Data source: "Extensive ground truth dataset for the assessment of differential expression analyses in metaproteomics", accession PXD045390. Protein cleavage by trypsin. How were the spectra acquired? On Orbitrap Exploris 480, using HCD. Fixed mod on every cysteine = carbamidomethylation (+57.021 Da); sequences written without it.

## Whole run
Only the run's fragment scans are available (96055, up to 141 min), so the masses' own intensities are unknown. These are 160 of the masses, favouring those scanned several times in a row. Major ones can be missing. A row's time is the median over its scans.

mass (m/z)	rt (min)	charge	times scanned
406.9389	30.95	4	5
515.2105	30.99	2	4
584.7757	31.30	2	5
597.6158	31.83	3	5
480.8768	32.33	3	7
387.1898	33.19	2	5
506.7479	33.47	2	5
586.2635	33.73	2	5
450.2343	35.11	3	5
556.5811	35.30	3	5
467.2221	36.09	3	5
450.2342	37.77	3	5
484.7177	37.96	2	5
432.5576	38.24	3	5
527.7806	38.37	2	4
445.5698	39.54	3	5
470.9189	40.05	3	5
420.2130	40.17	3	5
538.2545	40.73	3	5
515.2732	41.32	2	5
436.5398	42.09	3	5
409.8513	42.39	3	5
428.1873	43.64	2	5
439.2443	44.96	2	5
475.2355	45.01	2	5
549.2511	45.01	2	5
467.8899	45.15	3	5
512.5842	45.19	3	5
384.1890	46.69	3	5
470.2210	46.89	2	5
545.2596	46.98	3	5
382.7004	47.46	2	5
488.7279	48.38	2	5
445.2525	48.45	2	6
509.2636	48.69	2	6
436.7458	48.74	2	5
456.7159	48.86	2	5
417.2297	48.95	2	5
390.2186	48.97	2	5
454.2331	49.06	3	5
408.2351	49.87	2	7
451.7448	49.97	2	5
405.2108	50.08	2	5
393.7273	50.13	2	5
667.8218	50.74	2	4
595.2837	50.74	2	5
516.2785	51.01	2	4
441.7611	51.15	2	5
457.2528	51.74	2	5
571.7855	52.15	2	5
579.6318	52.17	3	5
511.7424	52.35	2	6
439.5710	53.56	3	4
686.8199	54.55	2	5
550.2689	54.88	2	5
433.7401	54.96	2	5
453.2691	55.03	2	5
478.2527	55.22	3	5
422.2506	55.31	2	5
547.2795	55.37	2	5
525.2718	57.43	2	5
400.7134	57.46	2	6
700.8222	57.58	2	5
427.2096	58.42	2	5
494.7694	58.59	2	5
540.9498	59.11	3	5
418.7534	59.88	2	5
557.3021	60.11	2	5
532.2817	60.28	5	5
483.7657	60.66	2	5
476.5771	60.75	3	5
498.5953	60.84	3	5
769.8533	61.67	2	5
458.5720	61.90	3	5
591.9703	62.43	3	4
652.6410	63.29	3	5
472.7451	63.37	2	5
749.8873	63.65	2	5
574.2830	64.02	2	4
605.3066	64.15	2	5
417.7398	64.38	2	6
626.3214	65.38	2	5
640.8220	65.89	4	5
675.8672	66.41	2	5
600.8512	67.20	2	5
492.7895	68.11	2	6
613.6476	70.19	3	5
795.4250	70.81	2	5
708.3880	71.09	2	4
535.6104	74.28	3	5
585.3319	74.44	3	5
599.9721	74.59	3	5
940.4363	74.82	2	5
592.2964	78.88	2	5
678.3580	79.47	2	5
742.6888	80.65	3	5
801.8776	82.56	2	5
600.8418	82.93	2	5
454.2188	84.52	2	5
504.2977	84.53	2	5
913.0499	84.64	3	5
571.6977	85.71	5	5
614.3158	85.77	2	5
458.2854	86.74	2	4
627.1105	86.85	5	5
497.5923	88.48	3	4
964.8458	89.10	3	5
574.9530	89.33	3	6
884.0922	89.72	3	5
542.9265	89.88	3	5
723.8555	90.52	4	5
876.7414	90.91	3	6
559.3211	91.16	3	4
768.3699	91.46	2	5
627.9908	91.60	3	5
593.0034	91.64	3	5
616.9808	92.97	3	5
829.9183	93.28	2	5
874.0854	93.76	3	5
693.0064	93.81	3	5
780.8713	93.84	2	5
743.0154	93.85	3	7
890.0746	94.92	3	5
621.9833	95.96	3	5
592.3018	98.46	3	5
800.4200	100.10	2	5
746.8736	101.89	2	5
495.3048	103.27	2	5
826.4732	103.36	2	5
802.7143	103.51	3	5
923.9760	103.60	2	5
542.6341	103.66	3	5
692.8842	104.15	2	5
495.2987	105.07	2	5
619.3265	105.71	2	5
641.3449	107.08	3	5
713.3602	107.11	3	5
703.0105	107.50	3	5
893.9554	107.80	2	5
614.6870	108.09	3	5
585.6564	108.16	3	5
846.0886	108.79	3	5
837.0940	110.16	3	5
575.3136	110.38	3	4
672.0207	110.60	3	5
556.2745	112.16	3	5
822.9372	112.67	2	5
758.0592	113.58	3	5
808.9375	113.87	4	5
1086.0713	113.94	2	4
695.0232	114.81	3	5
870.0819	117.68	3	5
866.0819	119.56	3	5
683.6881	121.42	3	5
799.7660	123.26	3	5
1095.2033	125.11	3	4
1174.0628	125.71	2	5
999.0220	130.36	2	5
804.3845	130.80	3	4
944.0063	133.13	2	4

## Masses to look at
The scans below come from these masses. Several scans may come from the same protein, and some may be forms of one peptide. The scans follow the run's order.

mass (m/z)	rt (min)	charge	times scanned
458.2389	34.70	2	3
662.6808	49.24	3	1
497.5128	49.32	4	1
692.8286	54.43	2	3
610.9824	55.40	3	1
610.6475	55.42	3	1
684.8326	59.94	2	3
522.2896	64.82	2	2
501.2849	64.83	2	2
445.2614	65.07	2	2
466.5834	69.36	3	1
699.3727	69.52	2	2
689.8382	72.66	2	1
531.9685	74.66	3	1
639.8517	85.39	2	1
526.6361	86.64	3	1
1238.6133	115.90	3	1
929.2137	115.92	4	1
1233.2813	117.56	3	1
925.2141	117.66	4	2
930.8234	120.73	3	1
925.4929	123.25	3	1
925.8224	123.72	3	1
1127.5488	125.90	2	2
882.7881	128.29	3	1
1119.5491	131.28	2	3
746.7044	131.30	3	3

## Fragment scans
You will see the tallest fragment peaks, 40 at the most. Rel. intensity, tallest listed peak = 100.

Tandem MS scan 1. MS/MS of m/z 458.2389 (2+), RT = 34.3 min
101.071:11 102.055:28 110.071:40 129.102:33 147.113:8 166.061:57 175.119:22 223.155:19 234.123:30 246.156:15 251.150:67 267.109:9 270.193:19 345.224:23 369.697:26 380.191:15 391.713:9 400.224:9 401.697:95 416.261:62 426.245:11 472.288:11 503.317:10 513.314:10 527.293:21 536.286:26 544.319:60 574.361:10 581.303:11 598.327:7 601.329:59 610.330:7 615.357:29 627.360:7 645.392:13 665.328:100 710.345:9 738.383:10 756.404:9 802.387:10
Explained peaks: y1 +R = 175.119, y4 +LM[Oxidation]T = 536.286, y5 +E = 665.328, y6 +H = 802.387, y6²⁺ = 401.697, b2 +IH = 251.150, b3 +E = 380.191, y4-CH4SO = 472.288, y5-CH4SO = 601.329, y6-CH4SO = 738.383, y6-CH4SO²⁺ = 369.697, a2 = 223.155, immonium E = 102.055, immonium H = 110.071
Best hit: IHELM[Oxidation]TR (75%)

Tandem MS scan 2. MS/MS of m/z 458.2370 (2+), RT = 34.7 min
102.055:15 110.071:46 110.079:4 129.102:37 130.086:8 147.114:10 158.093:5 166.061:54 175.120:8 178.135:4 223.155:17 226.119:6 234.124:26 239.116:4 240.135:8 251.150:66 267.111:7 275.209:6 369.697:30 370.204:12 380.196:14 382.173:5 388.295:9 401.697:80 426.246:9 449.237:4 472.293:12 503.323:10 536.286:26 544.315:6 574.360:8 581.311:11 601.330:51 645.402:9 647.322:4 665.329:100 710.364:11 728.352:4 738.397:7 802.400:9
Explained peaks: y1 +R = 175.120, y4 +LM[Oxidation]T = 536.286, y5 +E = 665.329, y6²⁺ +H = 401.697, b2 +IH = 251.150, b3 +E = 380.196, y1-NH3 = 158.093, y5-CH4SO = 601.330, y5-H2O = 647.322, y6-CH4SO²⁺ = 369.697, a2 = 223.155, precursor-H2O²⁺ = 449.237, internal-HE-CO = 239.116, internal-HE = 267.111, immonium E = 102.055, immonium H = 110.071
Best hit: IHELM[Oxidation]TR (70%)

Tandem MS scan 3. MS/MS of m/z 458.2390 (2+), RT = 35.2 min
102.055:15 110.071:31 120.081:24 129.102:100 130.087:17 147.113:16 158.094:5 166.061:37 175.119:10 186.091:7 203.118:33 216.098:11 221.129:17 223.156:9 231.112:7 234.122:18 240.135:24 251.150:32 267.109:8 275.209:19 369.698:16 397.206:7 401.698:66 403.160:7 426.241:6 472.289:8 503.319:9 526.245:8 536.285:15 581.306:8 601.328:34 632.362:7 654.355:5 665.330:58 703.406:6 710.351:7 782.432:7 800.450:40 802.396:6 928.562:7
Explained peaks: y1 +R = 175.119, y4 +LM[Oxidation]T = 536.285, y5 +E = 665.330, y6 +H = 802.396, y6²⁺ = 401.698, b2 +IH = 251.150, y1-NH3 = 158.094, y4-CH4SO = 472.289, y5-CH4SO = 601.328, y6-CH4SO²⁺ = 369.698, a2 = 223.156, precursor-CH4SO²⁺ = 426.241, immonium E = 102.055, immonium H = 110.071
Best hit: IHELM[Oxidation]TR (80%)

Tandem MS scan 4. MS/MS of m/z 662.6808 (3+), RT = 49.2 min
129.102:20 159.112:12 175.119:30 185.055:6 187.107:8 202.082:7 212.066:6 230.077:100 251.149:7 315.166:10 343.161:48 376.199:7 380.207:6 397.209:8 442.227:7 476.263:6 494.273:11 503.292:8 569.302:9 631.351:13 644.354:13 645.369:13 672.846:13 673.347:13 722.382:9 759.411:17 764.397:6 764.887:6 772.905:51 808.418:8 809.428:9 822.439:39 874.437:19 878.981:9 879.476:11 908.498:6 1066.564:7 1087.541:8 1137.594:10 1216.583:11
Explained peaks: y1 +R = 175.119, y4 +EAK = 503.292, y5 +Q = 631.351, y6 +Q = 759.411, y6²⁺ = 380.207, y7 +D = 874.437, y9 +NV = 1087.541, y10 +E = 1216.583, y11²⁺ +K = 672.846, y12²⁺ +V = 722.382, y13²⁺ +T = 772.905, y14²⁺ +V = 822.439, y15²⁺ +L = 878.981, b2 +DN = 230.077, b3 +L = 343.161, b4 +V = 442.227, y13-NH3²⁺ = 764.397, b2-H2O = 212.066, a2 = 202.082, a3 = 315.166, y11²⁺ iso1 = 673.347, y15²⁺ iso1 = 879.476
Best hit: DNLVTVKENVDQQEAKR (99%)

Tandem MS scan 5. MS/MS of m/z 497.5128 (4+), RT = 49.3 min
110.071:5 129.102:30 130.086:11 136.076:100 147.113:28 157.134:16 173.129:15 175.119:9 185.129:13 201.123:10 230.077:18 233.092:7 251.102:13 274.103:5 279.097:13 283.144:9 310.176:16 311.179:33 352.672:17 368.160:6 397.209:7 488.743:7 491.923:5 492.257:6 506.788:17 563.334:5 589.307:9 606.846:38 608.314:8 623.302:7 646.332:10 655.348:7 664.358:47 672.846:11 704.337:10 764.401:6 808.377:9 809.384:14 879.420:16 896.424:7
Explained peaks: y1 +R = 175.119, y11²⁺ = 672.846, b2 +DN = 230.077, y13-NH3²⁺ = 764.401
Best hit: DNLVTVKENVDQQEAKR as its M+1 isotope (40%)

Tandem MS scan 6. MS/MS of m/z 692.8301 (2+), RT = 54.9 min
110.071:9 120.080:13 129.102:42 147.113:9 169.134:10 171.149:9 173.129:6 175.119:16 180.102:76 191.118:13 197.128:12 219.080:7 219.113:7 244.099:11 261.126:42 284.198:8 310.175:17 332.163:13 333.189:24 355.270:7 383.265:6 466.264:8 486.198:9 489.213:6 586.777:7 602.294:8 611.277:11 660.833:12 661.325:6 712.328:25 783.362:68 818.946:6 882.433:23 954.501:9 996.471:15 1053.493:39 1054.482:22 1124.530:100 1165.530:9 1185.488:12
Explained peaks: y1 +R = 175.119, y3 +GT = 333.189, y5 +YD = 611.277, y6 +T = 712.328, y7 +A = 783.362, y8 +V = 882.433, y9 +N = 996.471, y10 +G = 1053.493, y11 +A = 1124.530, b2 +IM[Oxidation] = 261.126, b3 +A = 332.163, b6 +GNV = 602.294, b2-CH4SO = 197.128, b5-NH3 = 486.198, precursor-CH4SO²⁺ = 660.833, internal-M[Oxidation]A = 219.080
Best hit: IM[Oxidation]AGNVATYDGTR (99%)

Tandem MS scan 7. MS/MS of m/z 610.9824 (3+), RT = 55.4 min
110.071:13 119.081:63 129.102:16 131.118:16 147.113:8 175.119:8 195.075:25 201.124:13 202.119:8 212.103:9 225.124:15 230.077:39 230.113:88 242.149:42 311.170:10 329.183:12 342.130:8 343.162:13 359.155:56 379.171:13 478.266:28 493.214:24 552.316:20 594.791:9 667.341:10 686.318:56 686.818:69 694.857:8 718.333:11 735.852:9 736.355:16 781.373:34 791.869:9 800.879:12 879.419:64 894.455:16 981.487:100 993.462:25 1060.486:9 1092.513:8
Explained peaks: y1 +K = 147.113, y6 = 718.333, y9 +ENV = 1060.486, y10²⁺ +K = 594.791, y12²⁺ +TV = 694.857, b2 +DN = 230.077, b3 +L = 343.162, y1-H2O = 129.102, y2-NH3 = 201.124, y3-H2O = 329.183
Best hit: DNLVTVKENVDQQEAK as its M+1 isotope (90%)

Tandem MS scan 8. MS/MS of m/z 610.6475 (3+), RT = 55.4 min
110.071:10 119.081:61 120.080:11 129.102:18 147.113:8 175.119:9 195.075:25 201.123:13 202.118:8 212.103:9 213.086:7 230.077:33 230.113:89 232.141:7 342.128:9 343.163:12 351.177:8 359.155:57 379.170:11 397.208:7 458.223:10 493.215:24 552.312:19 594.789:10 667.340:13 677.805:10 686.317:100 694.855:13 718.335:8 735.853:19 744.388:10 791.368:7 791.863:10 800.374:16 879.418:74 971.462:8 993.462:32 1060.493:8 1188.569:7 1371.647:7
Relative to scan 4, the neutral mass is about 156.10 Da lighter. The peaks in common include that scan's b2 and b3. Shifted by that mass, divided by the ion's charge: scan 4's y7 to 718.335 (y6 here), y10 to 1060.493 (y9 here), y11²⁺ to 594.789 (y10²⁺ here), y13²⁺ to 694.855 (y12²⁺ here), y14²⁺ to 744.388 (y13²⁺ here).
Explained peaks: y1 +K = 147.113, y6 = 718.335, y9 +ENV = 1060.493, y10²⁺ +K = 594.789, y12²⁺ +TV = 694.855, y13²⁺ +V = 744.388, b2 +DN = 230.077, b3 +L = 343.163, y1-H2O = 129.102, y2-NH3 = 201.123, y4-NH3 = 458.223, y7-NH3 = 800.374
Best hit: DNLVTVKENVDQQEAK (90%)
Further peaks fit a co-eluting peptide: TQEVPSGHNPDDYITR, 3+, precursor 610.29. Ions: y1 = 175.119, b2 = 230.113, b3 = 359.155, y4 = 552.312, y5 = 667.340, y7 = 879.418, y8 = 993.462

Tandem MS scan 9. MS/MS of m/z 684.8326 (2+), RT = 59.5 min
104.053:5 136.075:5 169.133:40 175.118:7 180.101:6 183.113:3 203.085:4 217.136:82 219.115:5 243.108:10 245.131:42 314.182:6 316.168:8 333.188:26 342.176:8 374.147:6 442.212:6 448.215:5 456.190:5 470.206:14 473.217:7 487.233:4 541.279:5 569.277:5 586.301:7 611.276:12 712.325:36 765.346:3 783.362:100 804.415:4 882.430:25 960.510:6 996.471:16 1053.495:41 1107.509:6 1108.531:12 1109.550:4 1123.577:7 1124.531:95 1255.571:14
Relative to scan 6, this peptide measures about 16.00 Da lighter. Shared peaks include scan 6's y3, y5, y6, y7, y8, y9, y10 and y11. Moved by the same mass: that scan's b2 to 245.131, b3 to 316.168, b6 to 586.301.
Explained peaks: y1 +R = 175.118, y3 +GT = 333.188, y4 +D = 448.215, y5 +Y = 611.276, y6 +T = 712.325, y7 +A = 783.362, y8 +V = 882.430, y9 +N = 996.471, y10 +G = 1053.495, y11 +A = 1124.531, y12 +M = 1255.571, b2 +IM = 245.131, b3 +A = 316.168, b5 +GN = 487.233, b6 +V = 586.301, y7-H2O = 765.346, y11-NH3 = 1107.509, b5-NH3 = 470.206, b6-NH3 = 569.277, a2 = 217.136, internal-MA = 203.085, internal-AGN = 243.108, internal-AGNV = 342.176, internal-MAGN = 374.147, immonium M = 104.053, immonium Y = 136.075
Best hit: IMAGNVATYDGTR (99%)

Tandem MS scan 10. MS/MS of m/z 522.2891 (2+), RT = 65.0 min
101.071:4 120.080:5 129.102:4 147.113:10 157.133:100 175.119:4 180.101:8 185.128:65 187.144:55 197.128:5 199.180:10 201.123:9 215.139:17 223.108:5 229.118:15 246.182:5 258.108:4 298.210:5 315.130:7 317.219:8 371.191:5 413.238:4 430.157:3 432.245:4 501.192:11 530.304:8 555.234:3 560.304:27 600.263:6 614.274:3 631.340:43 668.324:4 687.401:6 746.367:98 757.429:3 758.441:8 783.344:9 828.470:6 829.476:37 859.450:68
Explained peaks: y1 +K = 147.113, y2 +V = 246.182, y3 +A = 317.219, y4 +D = 432.245, y6 +GA = 560.304, y7 +A = 631.340, y8 +D = 746.367, y9 +I = 859.450, b2 +AL = 185.128, b3 +I = 298.210, b4 +D = 413.238, y1-H2O = 129.102, a2 = 157.133, internal-ID-CO = 201.123, internal-ID = 229.118, internal-ADA = 258.108, internal-DAGA = 315.130
Best hit: ALIDAGADAVK (99%)

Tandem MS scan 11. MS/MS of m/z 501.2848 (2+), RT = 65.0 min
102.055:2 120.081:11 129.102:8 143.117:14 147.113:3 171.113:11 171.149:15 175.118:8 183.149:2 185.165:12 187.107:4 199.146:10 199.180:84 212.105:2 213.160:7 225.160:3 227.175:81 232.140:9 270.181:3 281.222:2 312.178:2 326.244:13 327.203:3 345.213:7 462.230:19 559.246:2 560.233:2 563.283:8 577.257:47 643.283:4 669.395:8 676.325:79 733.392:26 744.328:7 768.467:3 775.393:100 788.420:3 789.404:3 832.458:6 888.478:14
Explained peaks: y1 +R = 175.118, y2 +G = 232.140, y4 +TE = 462.230, y5 +D = 577.257, y6 +V = 676.325, y7 +V = 775.393, y8 +L = 888.478, b2 +LL = 227.175, b3 +V = 326.244, y5-H2O = 559.246, y5-NH3 = 560.233, a2 = 199.180, internal-VV-CO = 171.149, internal-LV-CO = 185.165, internal-VV = 199.146, internal-LV = 213.160, immonium E = 102.055
Best hit: LLVVDTEGR (99%)
Further peaks fit a co-eluting peptide: GLVGIAM[Oxidation]PTK, 2+, precursor 501.79. Ions: y1 = 147.113, b2 = 171.113, b3 = 270.181, b4 = 327.203, y3 = 345.213, y5 = 563.283, y7 = 733.392, y8 = 832.458

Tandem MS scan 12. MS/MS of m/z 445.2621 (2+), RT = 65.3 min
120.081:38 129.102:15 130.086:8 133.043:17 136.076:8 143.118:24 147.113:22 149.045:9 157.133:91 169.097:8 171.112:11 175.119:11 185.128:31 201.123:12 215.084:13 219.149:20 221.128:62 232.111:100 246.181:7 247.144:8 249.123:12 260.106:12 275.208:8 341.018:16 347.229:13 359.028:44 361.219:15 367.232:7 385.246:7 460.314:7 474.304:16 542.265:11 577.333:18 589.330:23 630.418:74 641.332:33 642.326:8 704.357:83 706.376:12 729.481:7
Explained peaks: y1 +K = 147.113, y2 +V = 246.181, y3 +T = 347.229, y4 +I = 460.314, y6 +GL = 630.418, y7 +V = 729.481, b2 +CV = 260.106, y1-H2O = 129.102, y1-NH3 = 130.086, a1 = 133.043, a2 = 232.111, internal-GLIT = 385.246
Best hit: CVGLITVK (99%)
Further peaks fit a co-eluting peptide: ALDDLVSR, 2+, precursor 444.74. Ions: y1 = 175.119, b2 = 185.128, y3 = 361.219, y4 = 474.304, y5 = 589.330, y6 = 704.357

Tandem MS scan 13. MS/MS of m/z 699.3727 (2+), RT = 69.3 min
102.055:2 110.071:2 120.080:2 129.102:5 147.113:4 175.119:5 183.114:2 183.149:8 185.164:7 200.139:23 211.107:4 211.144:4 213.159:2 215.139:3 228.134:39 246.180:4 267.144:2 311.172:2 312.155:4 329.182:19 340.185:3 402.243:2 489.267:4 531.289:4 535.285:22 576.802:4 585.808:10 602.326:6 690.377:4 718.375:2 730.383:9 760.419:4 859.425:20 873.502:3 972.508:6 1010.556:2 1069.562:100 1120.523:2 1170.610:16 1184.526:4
Explained peaks: y1 +R = 175.119, y3 +QV = 402.243, y4 +E = 531.289, y5 +A = 602.326, y6 +Q = 730.383, y7 +E = 859.425, y8 +I = 972.508, y9 +P = 1069.562, y9²⁺ = 535.285, y10 +T = 1170.610, y10²⁺ = 585.808, b2 +NL = 228.134, b3 +T = 329.182, y10-H2O²⁺ = 576.802, b2-NH3 = 211.107, b3-H2O = 311.172, b3-NH3 = 312.155, a2 = 200.139, internal-PI-CO = 183.149, internal-PI = 211.144, internal-LT = 215.139, internal-PIE = 340.185, immonium E = 102.055
Best hit: NLTPIEQAEQVR (99%)

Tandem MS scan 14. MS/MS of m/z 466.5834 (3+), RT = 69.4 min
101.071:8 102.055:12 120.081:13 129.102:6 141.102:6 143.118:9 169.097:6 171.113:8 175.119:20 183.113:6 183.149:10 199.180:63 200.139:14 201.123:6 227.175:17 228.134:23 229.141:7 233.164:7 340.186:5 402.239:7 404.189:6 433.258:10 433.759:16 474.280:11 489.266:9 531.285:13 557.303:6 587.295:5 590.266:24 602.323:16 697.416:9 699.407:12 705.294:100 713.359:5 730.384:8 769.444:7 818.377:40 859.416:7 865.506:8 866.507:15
The same neutral mass as scan 13, in a different charge state and at about the same time. Recurring here: that scan's b2, y1, y3, y4, y5, y6 and y7.
Explained peaks: y1 +R = 175.119, y3 +QV = 402.239, y4 +E = 531.285, y5 +A = 602.323, y6 +Q = 730.384, y7 +E = 859.416, b2 +NL = 228.134, y6-NH3 = 713.359, a2 = 200.139, immonium Q = 101.071, immonium E = 102.055
Best hit: NLTPIEQAEQVR (99%)
Further peaks fit a co-eluting peptide: ILDWNDR, 2+, precursor 466.23. Ions: b2 = 227.175, y3 = 404.189, y4 = 590.266, y5 = 705.294, y6 = 818.377

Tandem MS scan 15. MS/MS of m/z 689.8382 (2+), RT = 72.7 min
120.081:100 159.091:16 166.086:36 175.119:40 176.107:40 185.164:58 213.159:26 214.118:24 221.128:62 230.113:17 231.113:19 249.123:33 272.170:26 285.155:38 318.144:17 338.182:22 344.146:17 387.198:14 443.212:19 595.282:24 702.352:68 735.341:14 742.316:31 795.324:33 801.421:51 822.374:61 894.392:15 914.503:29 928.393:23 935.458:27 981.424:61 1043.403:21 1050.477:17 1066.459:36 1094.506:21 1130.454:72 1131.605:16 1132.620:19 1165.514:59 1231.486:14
Explained peaks: y1 +R = 175.119, y7 = 795.324, y8 +V = 894.392, y9 +S = 981.424, y10 +I = 1094.506, b3 +AAA = 214.118, b4 +A = 285.155, immonium F = 120.081
Best hit: AAAAISVGDDGFER (90%)
Further peaks fit a co-eluting peptide: VLDDISYNAPDR, 2+, precursor 689.34. Ions: b2 = 213.159, y3 = 387.198, b4 = 443.212, y6 = 735.341, y7 = 822.374, y8 = 935.458, y9 = 1050.477, y10 = 1165.514

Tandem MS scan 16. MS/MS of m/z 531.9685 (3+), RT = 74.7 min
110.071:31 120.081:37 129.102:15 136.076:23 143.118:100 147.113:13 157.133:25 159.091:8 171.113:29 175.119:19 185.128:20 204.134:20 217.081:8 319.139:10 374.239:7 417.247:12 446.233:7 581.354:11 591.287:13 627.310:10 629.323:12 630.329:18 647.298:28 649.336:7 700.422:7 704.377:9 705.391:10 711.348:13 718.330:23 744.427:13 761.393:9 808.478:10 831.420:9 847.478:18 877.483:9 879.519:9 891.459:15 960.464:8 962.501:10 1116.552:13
Explained peaks: y1 +R = 175.119, y5 = 581.354, y8 +GGL = 808.478, y9 +A = 879.519, y14²⁺ = 705.391, b2 +LA = 185.128, a2 = 157.133, immonium H = 110.071
Best hit: LAIAM[Oxidation]AQAGGLGVIHR (90%)
Further peaks fit a co-eluting peptide: GLPAHGVELADDLER, 3+, precursor 531.27. Ions: b2 = 171.113, y3 = 417.247, y5 = 647.298, b8 = 761.393, y7 = 831.420, y8 = 960.464, y10 = 1116.552

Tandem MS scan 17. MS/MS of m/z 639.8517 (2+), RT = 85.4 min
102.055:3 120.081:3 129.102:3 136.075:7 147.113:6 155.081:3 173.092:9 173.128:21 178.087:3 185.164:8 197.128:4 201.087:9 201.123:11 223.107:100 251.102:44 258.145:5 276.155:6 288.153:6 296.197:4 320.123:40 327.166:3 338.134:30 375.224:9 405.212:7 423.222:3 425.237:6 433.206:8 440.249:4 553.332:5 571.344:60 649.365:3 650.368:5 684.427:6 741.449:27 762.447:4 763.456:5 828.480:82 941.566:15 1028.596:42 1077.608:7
Explained peaks: y1 +K = 147.113, y2 +E = 276.155, y3 +V = 375.224, y5 +PV = 571.344, y6 +I = 684.427, y7 +G = 741.449, y8 +S = 828.480, y9 +I = 941.566, y10 +S = 1028.596, b2 +SY = 251.102, b3 +S = 338.134, y1-H2O = 129.102, y2-H2O = 258.145, y5-H2O = 553.332, b3-H2O = 320.123, b4-H2O = 433.206, a2 = 223.107, internal-SI-CO = 173.128, internal-PV = 197.128, internal-SI = 201.123, internal-SIS = 288.153, internal-PVV = 296.197, internal-PVVE = 425.237, immonium E = 102.055, immonium Y = 136.075
Best hit: SYSISGIPVVEK (99%)

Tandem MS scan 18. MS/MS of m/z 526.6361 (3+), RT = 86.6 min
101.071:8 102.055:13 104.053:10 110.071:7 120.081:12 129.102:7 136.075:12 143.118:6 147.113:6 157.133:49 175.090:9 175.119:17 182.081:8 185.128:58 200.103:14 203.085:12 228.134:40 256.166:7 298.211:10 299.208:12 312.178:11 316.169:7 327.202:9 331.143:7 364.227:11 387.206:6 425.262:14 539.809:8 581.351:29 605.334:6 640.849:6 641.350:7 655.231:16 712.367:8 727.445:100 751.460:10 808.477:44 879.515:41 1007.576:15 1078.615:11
Compared with scan 16, this peptide measures about 16.00 Da lighter. The peaks in common include scan 16's b2, y1, y5, y8 and y9.
Explained peaks: y1 +R = 175.119, y2 +H = 312.178, y3 +I = 425.262, y5 +GV = 581.351, y7 +GL = 751.460, y8 +G = 808.477, y9 +A = 879.515, y10 +Q = 1007.576, y11 +A = 1078.615, y11²⁺ = 539.809, y12²⁺ +M = 605.334, y13²⁺ +A = 640.849, b2 +LA = 185.128, b3 +I = 298.211, a2 = 157.133, internal-AM-CO = 175.090, internal-AQ = 200.103, internal-AM = 203.085, internal-GGL = 228.134, internal-AIA = 256.166, internal-IAM = 316.169, internal-GLGV = 327.202, internal-MAQ = 331.143, internal-AIAM = 387.206, immonium Q = 101.071, immonium M = 104.053, immonium H = 110.071, y13²⁺ iso1 = 641.350
Best hit: LAIAMAQAGGLGVIHR (99%)

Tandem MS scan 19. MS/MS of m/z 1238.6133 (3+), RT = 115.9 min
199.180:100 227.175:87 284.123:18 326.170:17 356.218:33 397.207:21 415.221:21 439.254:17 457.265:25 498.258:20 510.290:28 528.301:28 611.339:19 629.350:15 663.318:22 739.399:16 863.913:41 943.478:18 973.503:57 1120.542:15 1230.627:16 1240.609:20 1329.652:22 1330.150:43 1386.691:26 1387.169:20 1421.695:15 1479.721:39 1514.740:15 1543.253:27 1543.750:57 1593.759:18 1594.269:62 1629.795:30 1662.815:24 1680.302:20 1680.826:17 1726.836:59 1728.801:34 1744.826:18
Explained peaks: y9 = 973.503, y10 +M[Oxidation] = 1120.542, y16 = 1726.836, y16²⁺ = 863.913, y24²⁺ = 1329.652, y26²⁺ +AL = 1421.695, y28²⁺ +AD = 1514.740, y29²⁺ +G = 1543.253, y30²⁺ +T = 1593.759, b2 +II = 227.175, b3 +E = 356.218, b4 +T = 457.265, b5 +A = 528.301, b6 +T = 629.350, b10 = 943.478, y16-CH4SO = 1662.815, b4-H2O = 439.254, b5-H2O = 510.290, b6-H2O = 611.339, b8-H2O = 739.399, a2 = 199.180, internal-IETA = 415.221, y24²⁺ iso1 = 1330.150, y29²⁺ iso1 = 1543.750, y30²⁺ iso1 = 1594.269
Best hit: IIETATGADALTFDDVLLQPGHSEVM[Oxidation]PGQTNISTR (90%)

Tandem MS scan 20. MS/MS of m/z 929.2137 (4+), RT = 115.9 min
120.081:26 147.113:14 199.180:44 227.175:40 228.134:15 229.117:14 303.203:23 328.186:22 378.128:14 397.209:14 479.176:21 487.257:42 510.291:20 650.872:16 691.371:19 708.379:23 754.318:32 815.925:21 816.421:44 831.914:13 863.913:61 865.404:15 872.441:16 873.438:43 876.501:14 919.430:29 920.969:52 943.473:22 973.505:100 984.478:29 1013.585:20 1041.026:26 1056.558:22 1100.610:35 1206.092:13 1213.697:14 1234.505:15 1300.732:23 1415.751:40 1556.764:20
The same neutral mass as scan 19, at another charge and at about the same time. Shared peaks include scan 19's b2, b10, y9 and y16²⁺.
Explained peaks: y6 = 691.371, y9 +PGQ = 973.505, y9²⁺ = 487.257, y16²⁺ = 863.913, y18²⁺ +LQ = 984.478, y19²⁺ +L = 1041.026, b2 +II = 227.175, b9 = 872.441, b10 +A = 943.473, b11 +L = 1056.558, y16-CH4SO²⁺ = 831.914, y17-NH3²⁺ = 919.430, b5-H2O = 510.291, a2 = 199.180, internal-NI = 228.134, internal-EV = 229.117, internal-DVL = 328.186, internal-FDD = 378.128, internal-TFDD = 479.176, immonium F = 120.081
Best hit: IIETATGADALTFDDVLLQPGHSEVM[Oxidation]PGQTNISTR (90%)

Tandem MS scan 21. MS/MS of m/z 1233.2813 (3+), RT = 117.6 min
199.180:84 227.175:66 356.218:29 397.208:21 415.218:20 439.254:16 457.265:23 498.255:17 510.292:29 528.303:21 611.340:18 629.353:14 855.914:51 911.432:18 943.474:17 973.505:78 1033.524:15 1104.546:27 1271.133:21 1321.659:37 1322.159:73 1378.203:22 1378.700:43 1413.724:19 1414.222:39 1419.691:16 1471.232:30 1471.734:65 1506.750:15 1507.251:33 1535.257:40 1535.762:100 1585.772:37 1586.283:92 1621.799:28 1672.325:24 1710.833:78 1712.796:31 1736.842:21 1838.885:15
Relative to scan 19, this peptide measures about 16.00 Da lighter. Recurring here: scan 19's b2, b3, b4, b5, b6, b10 and y9. Moved by the same mass, divided by the ion's charge: that scan's y10 to 1104.546, y16 to 1710.833, y16²⁺ to 855.914, y24²⁺ to 1321.659, y26²⁺ to 1413.724.
Explained peaks: y9 = 973.505, y10 +M = 1104.546, y16 = 1710.833, y16²⁺ = 855.914, y17 +Q = 1838.885, y23²⁺ = 1271.133, y24²⁺ +T = 1321.659, y25²⁺ +L = 1378.203, y26²⁺ +A = 1413.724, y27²⁺ +D = 1471.232, y28²⁺ +A = 1506.750, y29²⁺ +G = 1535.257, y30²⁺ +T = 1585.772, b2 +II = 227.175, b3 +E = 356.218, b4 +T = 457.265, b5 +A = 528.303, b6 +T = 629.353, b10 = 943.474, b14 = 1419.691, y17-NH3²⁺ = 911.432, b4-H2O = 439.254, b5-H2O = 510.292, b6-H2O = 611.340, a2 = 199.180, internal-IETA = 415.218, y24²⁺ iso1 = 1322.159, y25²⁺ iso1 = 1378.700, y26²⁺ iso1 = 1414.222, y27²⁺ iso1 = 1471.734, y28²⁺ iso1 = 1507.251, y29²⁺ iso1 = 1535.762, y30²⁺ iso1 = 1586.283
Best hit: IIETATGADALTFDDVLLQPGHSEVMPGQTNISTR (90%)

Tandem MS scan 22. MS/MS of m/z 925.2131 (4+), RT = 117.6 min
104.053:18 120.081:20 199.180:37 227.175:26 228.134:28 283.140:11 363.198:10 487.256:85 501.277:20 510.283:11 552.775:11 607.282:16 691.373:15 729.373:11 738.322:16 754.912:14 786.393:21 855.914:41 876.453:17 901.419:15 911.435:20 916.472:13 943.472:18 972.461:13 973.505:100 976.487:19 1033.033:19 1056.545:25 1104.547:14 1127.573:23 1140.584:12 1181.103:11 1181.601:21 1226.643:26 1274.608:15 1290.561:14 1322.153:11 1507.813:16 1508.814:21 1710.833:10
Same neutral mass as scan 21, in a different charge state and at about the same time. Recurring here: that scan's b2, b10, y9, y10, y16 and y16²⁺.
Explained peaks: y3 +STR = 363.198, y6 +TNI = 691.373, y8 +GQ = 876.453, y9 +P = 973.505, y9²⁺ = 487.256, y10 +M = 1104.547, y10²⁺ = 552.775, y16 = 1710.833, y16²⁺ = 855.914, y18²⁺ +LQ = 976.487, y19²⁺ +L = 1033.033, b2 +II = 227.175, b10 = 943.472, y17-NH3²⁺ = 911.435, a2 = 199.180, internal-NI = 228.134, internal-QPG = 283.140, internal-PGHSEV = 607.282, immonium M = 104.053, immonium F = 120.081
Best hit: IIETATGADALTFDDVLLQPGHSEVMPGQTNISTR (90%)
Further peaks fit a co-eluting peptide: NMITGAAQMDGAILVCSAADGPMPQTR, 3+, precursor 926.10. Ions: y4 = 501.277, y6 = 729.373, y7 = 786.393, y8 = 901.419, y9 = 972.461, y12 = 1290.561

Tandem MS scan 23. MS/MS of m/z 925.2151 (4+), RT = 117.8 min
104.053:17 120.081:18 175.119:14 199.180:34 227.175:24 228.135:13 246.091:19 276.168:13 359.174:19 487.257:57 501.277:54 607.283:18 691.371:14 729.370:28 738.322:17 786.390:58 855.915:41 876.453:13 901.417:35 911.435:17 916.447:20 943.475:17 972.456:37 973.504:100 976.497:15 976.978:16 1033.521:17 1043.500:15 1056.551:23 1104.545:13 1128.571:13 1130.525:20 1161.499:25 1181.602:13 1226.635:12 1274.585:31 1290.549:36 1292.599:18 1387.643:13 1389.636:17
Same precursor as scan 22 and at about the same time. Recurring here: scan 22's b2, b10, y6, y8, y9, y9²⁺, y10 and y16²⁺.
Explained peaks: y1 +R = 175.119, y2 +T = 276.168, y6 = 691.371, y8 +GQ = 876.453, y9 +P = 973.504, y9²⁺ = 487.257, y10 +M = 1104.545, y16²⁺ = 855.915, b2 +II = 227.175, b10 = 943.475, b11 +L = 1056.551, y17-NH3²⁺ = 911.435, a2 = 199.180, internal-NI = 228.135, internal-PGHSEV = 607.283, immonium M = 104.053, immonium F = 120.081
Best hit: IIETATGADALTFDDVLLQPGHSEVMPGQTNISTR (90%)
Further peaks fit a co-eluting peptide: NMITGAAQMDGAILVCSAADGPMPQTR, 3+, precursor 926.10. Ions: b2 = 246.091, b3 = 359.174, y4 = 501.277, y6 = 729.370, y7 = 786.390, y8 = 901.417, y9 = 972.456, y10 = 1043.500, y11 = 1130.525, b12 = 1161.499, b13 = 1274.585, y12 = 1290.549

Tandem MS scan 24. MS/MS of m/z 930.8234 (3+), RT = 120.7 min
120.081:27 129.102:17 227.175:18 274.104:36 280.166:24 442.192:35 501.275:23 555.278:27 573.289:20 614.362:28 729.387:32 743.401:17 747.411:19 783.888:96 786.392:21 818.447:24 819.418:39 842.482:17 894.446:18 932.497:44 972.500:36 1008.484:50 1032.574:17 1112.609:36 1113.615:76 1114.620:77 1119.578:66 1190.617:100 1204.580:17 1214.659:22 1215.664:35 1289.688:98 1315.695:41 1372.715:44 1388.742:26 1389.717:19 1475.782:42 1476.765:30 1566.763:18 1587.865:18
Explained peaks: y7 = 747.411, y8 +A = 818.447, y10 +TL = 1032.574, y13 +PDA = 1315.695, y14 +G = 1372.715, y15²⁺ +I = 743.401, b8 = 894.446, b9 +N = 1008.484, b11 +PV = 1204.580, b14 +TIG = 1475.782, y1-H2O = 129.102, y7-H2O = 729.387, y22-H2O²⁺ = 1112.609, internal-ESG = 274.104, immonium F = 120.081
Best hit: KFESGM[Oxidation]VVNPVTIGPDATLADALGLMK (90%)

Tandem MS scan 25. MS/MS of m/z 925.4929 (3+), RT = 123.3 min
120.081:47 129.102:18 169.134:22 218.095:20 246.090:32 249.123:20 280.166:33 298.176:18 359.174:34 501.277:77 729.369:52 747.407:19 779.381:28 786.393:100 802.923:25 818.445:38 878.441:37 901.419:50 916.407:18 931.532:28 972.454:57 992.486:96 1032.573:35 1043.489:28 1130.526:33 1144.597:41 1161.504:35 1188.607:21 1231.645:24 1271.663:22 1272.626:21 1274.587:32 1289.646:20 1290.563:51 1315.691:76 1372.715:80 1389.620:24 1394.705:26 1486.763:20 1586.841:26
Compared with scan 24, the neutral mass is about 15.99 Da lighter. Recurring here: that scan's y7, y8, y10, y13 and y14. Moved by the same mass: scan 24's b8 to 878.441, b9 to 992.486, b11 to 1188.607.
Explained peaks: y7 = 747.407, y8 +A = 818.445, y9 +L = 931.532, y10 +T = 1032.573, y13 +PDA = 1315.691, y14 +G = 1372.715, y16 +TI = 1586.841, b7 = 779.381, b8 +V = 878.441, b9 +N = 992.486, b11 +PV = 1188.607, b12 +T = 1289.646, y1-H2O = 129.102, b12-NH3 = 1272.626, internal-PVT-H2O = 280.166, internal-PVT = 298.176, immonium F = 120.081
Best hit: KFESGMVVNPVTIGPDATLADALGLMK (90%)
Further peaks fit a co-eluting peptide: NMITGAAQMDGAILVCSAADGPMPQTR, 3+, precursor 926.09. Ions: b2 = 246.090, b3 = 359.174, y4 = 501.277, y6 = 729.369, y7 = 786.393, y8 = 901.419, y9 = 972.454, y10 = 1043.489, y11 = 1130.526, b12 = 1161.504, b13 = 1274.587, y12 = 1290.563, y13 = 1389.620

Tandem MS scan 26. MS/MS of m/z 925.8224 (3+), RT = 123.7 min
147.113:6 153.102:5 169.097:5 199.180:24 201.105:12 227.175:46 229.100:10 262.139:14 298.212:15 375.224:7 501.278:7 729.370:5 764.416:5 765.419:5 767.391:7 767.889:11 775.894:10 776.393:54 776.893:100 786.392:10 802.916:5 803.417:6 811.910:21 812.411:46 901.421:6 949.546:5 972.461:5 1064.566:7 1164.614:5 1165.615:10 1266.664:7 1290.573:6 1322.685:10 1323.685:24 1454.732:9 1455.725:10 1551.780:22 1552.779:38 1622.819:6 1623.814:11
Explained peaks: no assignments
Best hit: no confident match

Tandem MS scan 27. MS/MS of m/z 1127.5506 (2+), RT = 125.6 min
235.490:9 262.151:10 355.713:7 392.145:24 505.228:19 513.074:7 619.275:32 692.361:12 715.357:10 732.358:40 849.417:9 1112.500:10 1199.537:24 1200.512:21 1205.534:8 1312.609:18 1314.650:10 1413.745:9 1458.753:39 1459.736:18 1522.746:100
Explained peaks: y2 +SR = 262.151, y6 = 692.361, y10 = 1112.500, y11 +S = 1199.537, y12 +I = 1312.609, y14 +PI = 1522.746, b3 +DFE = 392.145, b4 +L = 505.228, b5 +N = 619.275, b6 +I = 732.358, y14-CH4SO = 1458.753
Best hit: DFELNIPIISSAM[Oxidation]DTVTESR (45%) or DFELNIPILSSAM[Oxidation]DTVTESR (45%)

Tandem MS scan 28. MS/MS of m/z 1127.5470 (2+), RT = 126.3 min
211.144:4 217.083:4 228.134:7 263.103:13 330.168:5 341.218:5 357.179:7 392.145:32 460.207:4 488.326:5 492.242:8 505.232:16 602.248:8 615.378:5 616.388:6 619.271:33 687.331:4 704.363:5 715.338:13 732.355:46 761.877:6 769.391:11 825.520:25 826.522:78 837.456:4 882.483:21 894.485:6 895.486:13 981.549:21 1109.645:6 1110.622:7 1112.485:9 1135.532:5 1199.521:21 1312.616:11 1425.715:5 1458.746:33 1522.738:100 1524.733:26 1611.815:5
Explained peaks: y4 = 492.242, y10 = 1112.485, y11 +S = 1199.521, y12 +I = 1312.616, y14 +PI = 1522.738, y14²⁺ = 761.877, b2 +DF = 263.103, b3 +E = 392.145, b4 +L = 505.232, b5 +N = 619.271, b6 +I = 732.355, y14-CH4SO = 1458.746, b5-NH3 = 602.248, b6-NH3 = 715.338, a6 = 704.363, internal-IP = 211.144, internal-DT = 217.083, internal-LN = 228.134, internal-VTE = 330.168, internal-LNI = 341.218, internal-ELN = 357.179
Best hit: DFELNIPIISSAM[Oxidation]DTVTESR (50%) or DFELNIPILSSAM[Oxidation]DTVTESR (50%)

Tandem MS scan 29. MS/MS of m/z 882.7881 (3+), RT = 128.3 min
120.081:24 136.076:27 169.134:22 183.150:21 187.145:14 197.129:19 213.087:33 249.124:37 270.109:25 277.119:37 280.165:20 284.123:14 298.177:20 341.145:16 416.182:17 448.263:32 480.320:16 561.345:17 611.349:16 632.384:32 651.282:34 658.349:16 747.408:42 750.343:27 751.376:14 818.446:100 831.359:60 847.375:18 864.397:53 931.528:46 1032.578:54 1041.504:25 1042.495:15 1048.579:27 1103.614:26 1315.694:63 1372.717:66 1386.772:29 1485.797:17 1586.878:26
Compared with scan 25, this peptide measures about 128.11 Da lighter. Shared peaks include scan 25's y7, y8, y9, y10, y13 and y14. Shifted by that mass: scan 25's b7 to 651.282 (b6 here).
Explained peaks: y4 = 448.263, y5 +L = 561.345, y6 +A = 632.384, y7 +D = 747.408, y8 +A = 818.446, y9 +L = 931.528, y10 +T = 1032.578, y11 +A = 1103.614, y13 +PD = 1315.694, y13²⁺ = 658.349, y14 +G = 1372.717, y15 +I = 1485.797, b2 +FE = 277.119, b6 = 651.282, b8 +VN = 864.397, b8-NH3 = 847.375, b10-H2O = 1042.495, a2 = 249.124, internal-PV-CO = 169.134, internal-PV = 197.129, internal-PD = 213.087, internal-GPD = 270.109, internal-PVT-H2O = 280.165, internal-PDA = 284.123, internal-PVT = 298.177, internal-GPDA = 341.145, immonium F = 120.081
Best hit: FESGMVVNPVTIGPDATLADALGLMK (99%)

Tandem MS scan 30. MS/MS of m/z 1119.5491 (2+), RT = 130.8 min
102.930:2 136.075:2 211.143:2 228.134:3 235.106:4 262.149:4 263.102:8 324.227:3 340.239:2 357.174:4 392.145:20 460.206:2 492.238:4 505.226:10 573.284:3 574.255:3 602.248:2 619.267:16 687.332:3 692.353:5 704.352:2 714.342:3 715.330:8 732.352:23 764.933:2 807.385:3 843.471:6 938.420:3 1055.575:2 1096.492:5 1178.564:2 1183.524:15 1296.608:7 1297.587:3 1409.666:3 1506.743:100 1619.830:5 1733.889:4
Explained peaks: y2 +SR = 262.149, y4 +TE = 492.238, y6 +TV = 692.353, y7 +D = 807.385, y8 +M = 938.420, y10 +SA = 1096.492, y11 +S = 1183.524, y12 +I = 1296.608, y14 +PI = 1506.743, y15 +I = 1619.830, y16 +N = 1733.889, b2 +DF = 263.102, b3 +E = 392.145, b4 +L = 505.226, b5 +N = 619.267, b6 +I = 732.352, b9 +PII = 1055.575, b5-NH3 = 602.248, b6-H2O = 714.342, b6-NH3 = 715.330, a2 = 235.106, internal-IP = 211.143, internal-LN = 228.134, internal-IPI = 324.227, internal-ELN = 357.174
Best hit: DFELNIPIISSAMDTVTESR (50%) or DFELNIPILSSAMDTVTESR (50%)

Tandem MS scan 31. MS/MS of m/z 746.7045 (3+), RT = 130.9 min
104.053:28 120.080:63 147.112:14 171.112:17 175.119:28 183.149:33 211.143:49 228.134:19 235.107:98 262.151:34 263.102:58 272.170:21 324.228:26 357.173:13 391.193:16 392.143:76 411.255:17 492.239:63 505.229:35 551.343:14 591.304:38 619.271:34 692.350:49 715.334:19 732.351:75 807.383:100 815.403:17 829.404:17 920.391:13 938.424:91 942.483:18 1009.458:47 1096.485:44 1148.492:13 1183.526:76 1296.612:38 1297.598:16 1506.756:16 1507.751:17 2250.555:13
Explained peaks: y1 +R = 175.119, y2 +S = 262.151, y3 +E = 391.193, y4 +T = 492.239, y5 +V = 591.304, y6 +T = 692.350, y7 +D = 807.383, y8 +M = 938.424, y9 +A = 1009.458, y10 +S = 1096.485, y11 +S = 1183.526, y12 +I = 1296.612, y14 +PI = 1506.756, b2 +DF = 263.102, b3 +E = 392.143, b4 +L = 505.229, b5 +N = 619.271, b6 +I = 732.351, b7 +P = 829.404, b8 +I = 942.483, b6-NH3 = 715.334, a2 = 235.107, internal-IP-CO = 183.149, internal-IP = 211.143, internal-LN = 228.134, internal-IPI = 324.228, immonium M = 104.053, immonium F = 120.080, y14 iso1 = 1507.751
Best hit: DFELNIPIISSAMDTVTESR (50%) or DFELNIPILSSAMDTVTESR (50%)

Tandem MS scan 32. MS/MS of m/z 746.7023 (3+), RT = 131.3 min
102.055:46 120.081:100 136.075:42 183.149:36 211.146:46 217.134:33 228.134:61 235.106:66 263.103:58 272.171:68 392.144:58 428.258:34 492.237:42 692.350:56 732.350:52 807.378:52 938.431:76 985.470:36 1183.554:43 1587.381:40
Explained peaks: y4 = 492.237, y6 +TV = 692.350, y7 +D = 807.378, y8 +M = 938.431, b2 +DF = 263.103, b3 +E = 392.144, b6 +LNI = 732.350, a2 = 235.106, internal-LN = 228.134, immonium E = 102.055, immonium F = 120.081
Best hit: DFELNIPIISSAMDTVTESR (45%) or DFELNIPILSSAMDTVTESR (45%)

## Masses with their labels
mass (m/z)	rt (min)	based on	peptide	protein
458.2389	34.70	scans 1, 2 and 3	IHELM[Oxidation]TR (uncertain)	guaB, if the peptide is right
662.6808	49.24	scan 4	DNLVTVKENVDQQEAKR	guaB
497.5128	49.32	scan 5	DNLVTVKENVDQQEAKR as its M+1 isotope (only a guess)	guaB, if the peptide is right
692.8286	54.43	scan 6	IM[Oxidation]AGNVATYDGTR	guaB
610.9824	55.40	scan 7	DNLVTVKENVDQQEAK as its M+1 isotope	guaB
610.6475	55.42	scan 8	DNLVTVKENVDQQEAK	guaB
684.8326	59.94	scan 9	IMAGNVATYDGTR	guaB
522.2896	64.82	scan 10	ALIDAGADAVK	guaB
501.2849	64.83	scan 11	LLVVDTEGR	guaB
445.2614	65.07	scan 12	CVGLITVK	guaB
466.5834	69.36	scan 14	NLTPIEQAEQVR	guaB
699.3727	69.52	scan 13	NLTPIEQAEQVR	guaB
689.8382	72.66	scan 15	AAAAISVGDDGFER	guaB
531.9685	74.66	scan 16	LAIAM[Oxidation]AQAGGLGVIHR	guaB
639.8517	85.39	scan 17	SYSISGIPVVEK	guaB
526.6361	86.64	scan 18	LAIAMAQAGGLGVIHR	guaB
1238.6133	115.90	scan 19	IIETATGADALTFDDVLLQPGHSEVM[Oxidation]PGQTNISTR	guaB
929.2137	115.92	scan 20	IIETATGADALTFDDVLLQPGHSEVM[Oxidation]PGQTNISTR	guaB
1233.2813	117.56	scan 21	IIETATGADALTFDDVLLQPGHSEVMPGQTNISTR	guaB
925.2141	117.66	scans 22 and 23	IIETATGADALTFDDVLLQPGHSEVMPGQTNISTR	guaB
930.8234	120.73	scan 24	KFESGM[Oxidation]VVNPVTIGPDATLADALGLMK	guaB
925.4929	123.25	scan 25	KFESGMVVNPVTIGPDATLADALGLMK	guaB
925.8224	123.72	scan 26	unknown	-
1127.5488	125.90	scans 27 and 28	DFELNIPIISSAM[Oxidation]DTVTESR (I or L uncertain)	guaB
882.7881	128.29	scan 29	FESGMVVNPVTIGPDATLADALGLMK	guaB
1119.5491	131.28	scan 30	DFELNIPIISSAMDTVTESR (I or L uncertain)	guaB
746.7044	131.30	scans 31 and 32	DFELNIPIISSAMDTVTESR (I or L uncertain)	guaB

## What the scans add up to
- Scans 4, 6, 7, 8, 9, 10, 11, 12, 13, 14, 15, 16, 17, 18, 19, 20, 21, 22, 23, 24, 25, 27, 28, 29, 30, 31 and 32: 14 peptides of Inosine-5'-monophosphate dehydrogenase (guaB, Q1ML11, Rhizobium johnstonii). These scans cover residues 4-38, 42-89, 93-131, 161-177, 187-203, 224-237 and 277-300 of its 494 residues. Scans 1, 2, 3 and 5 may belong here too.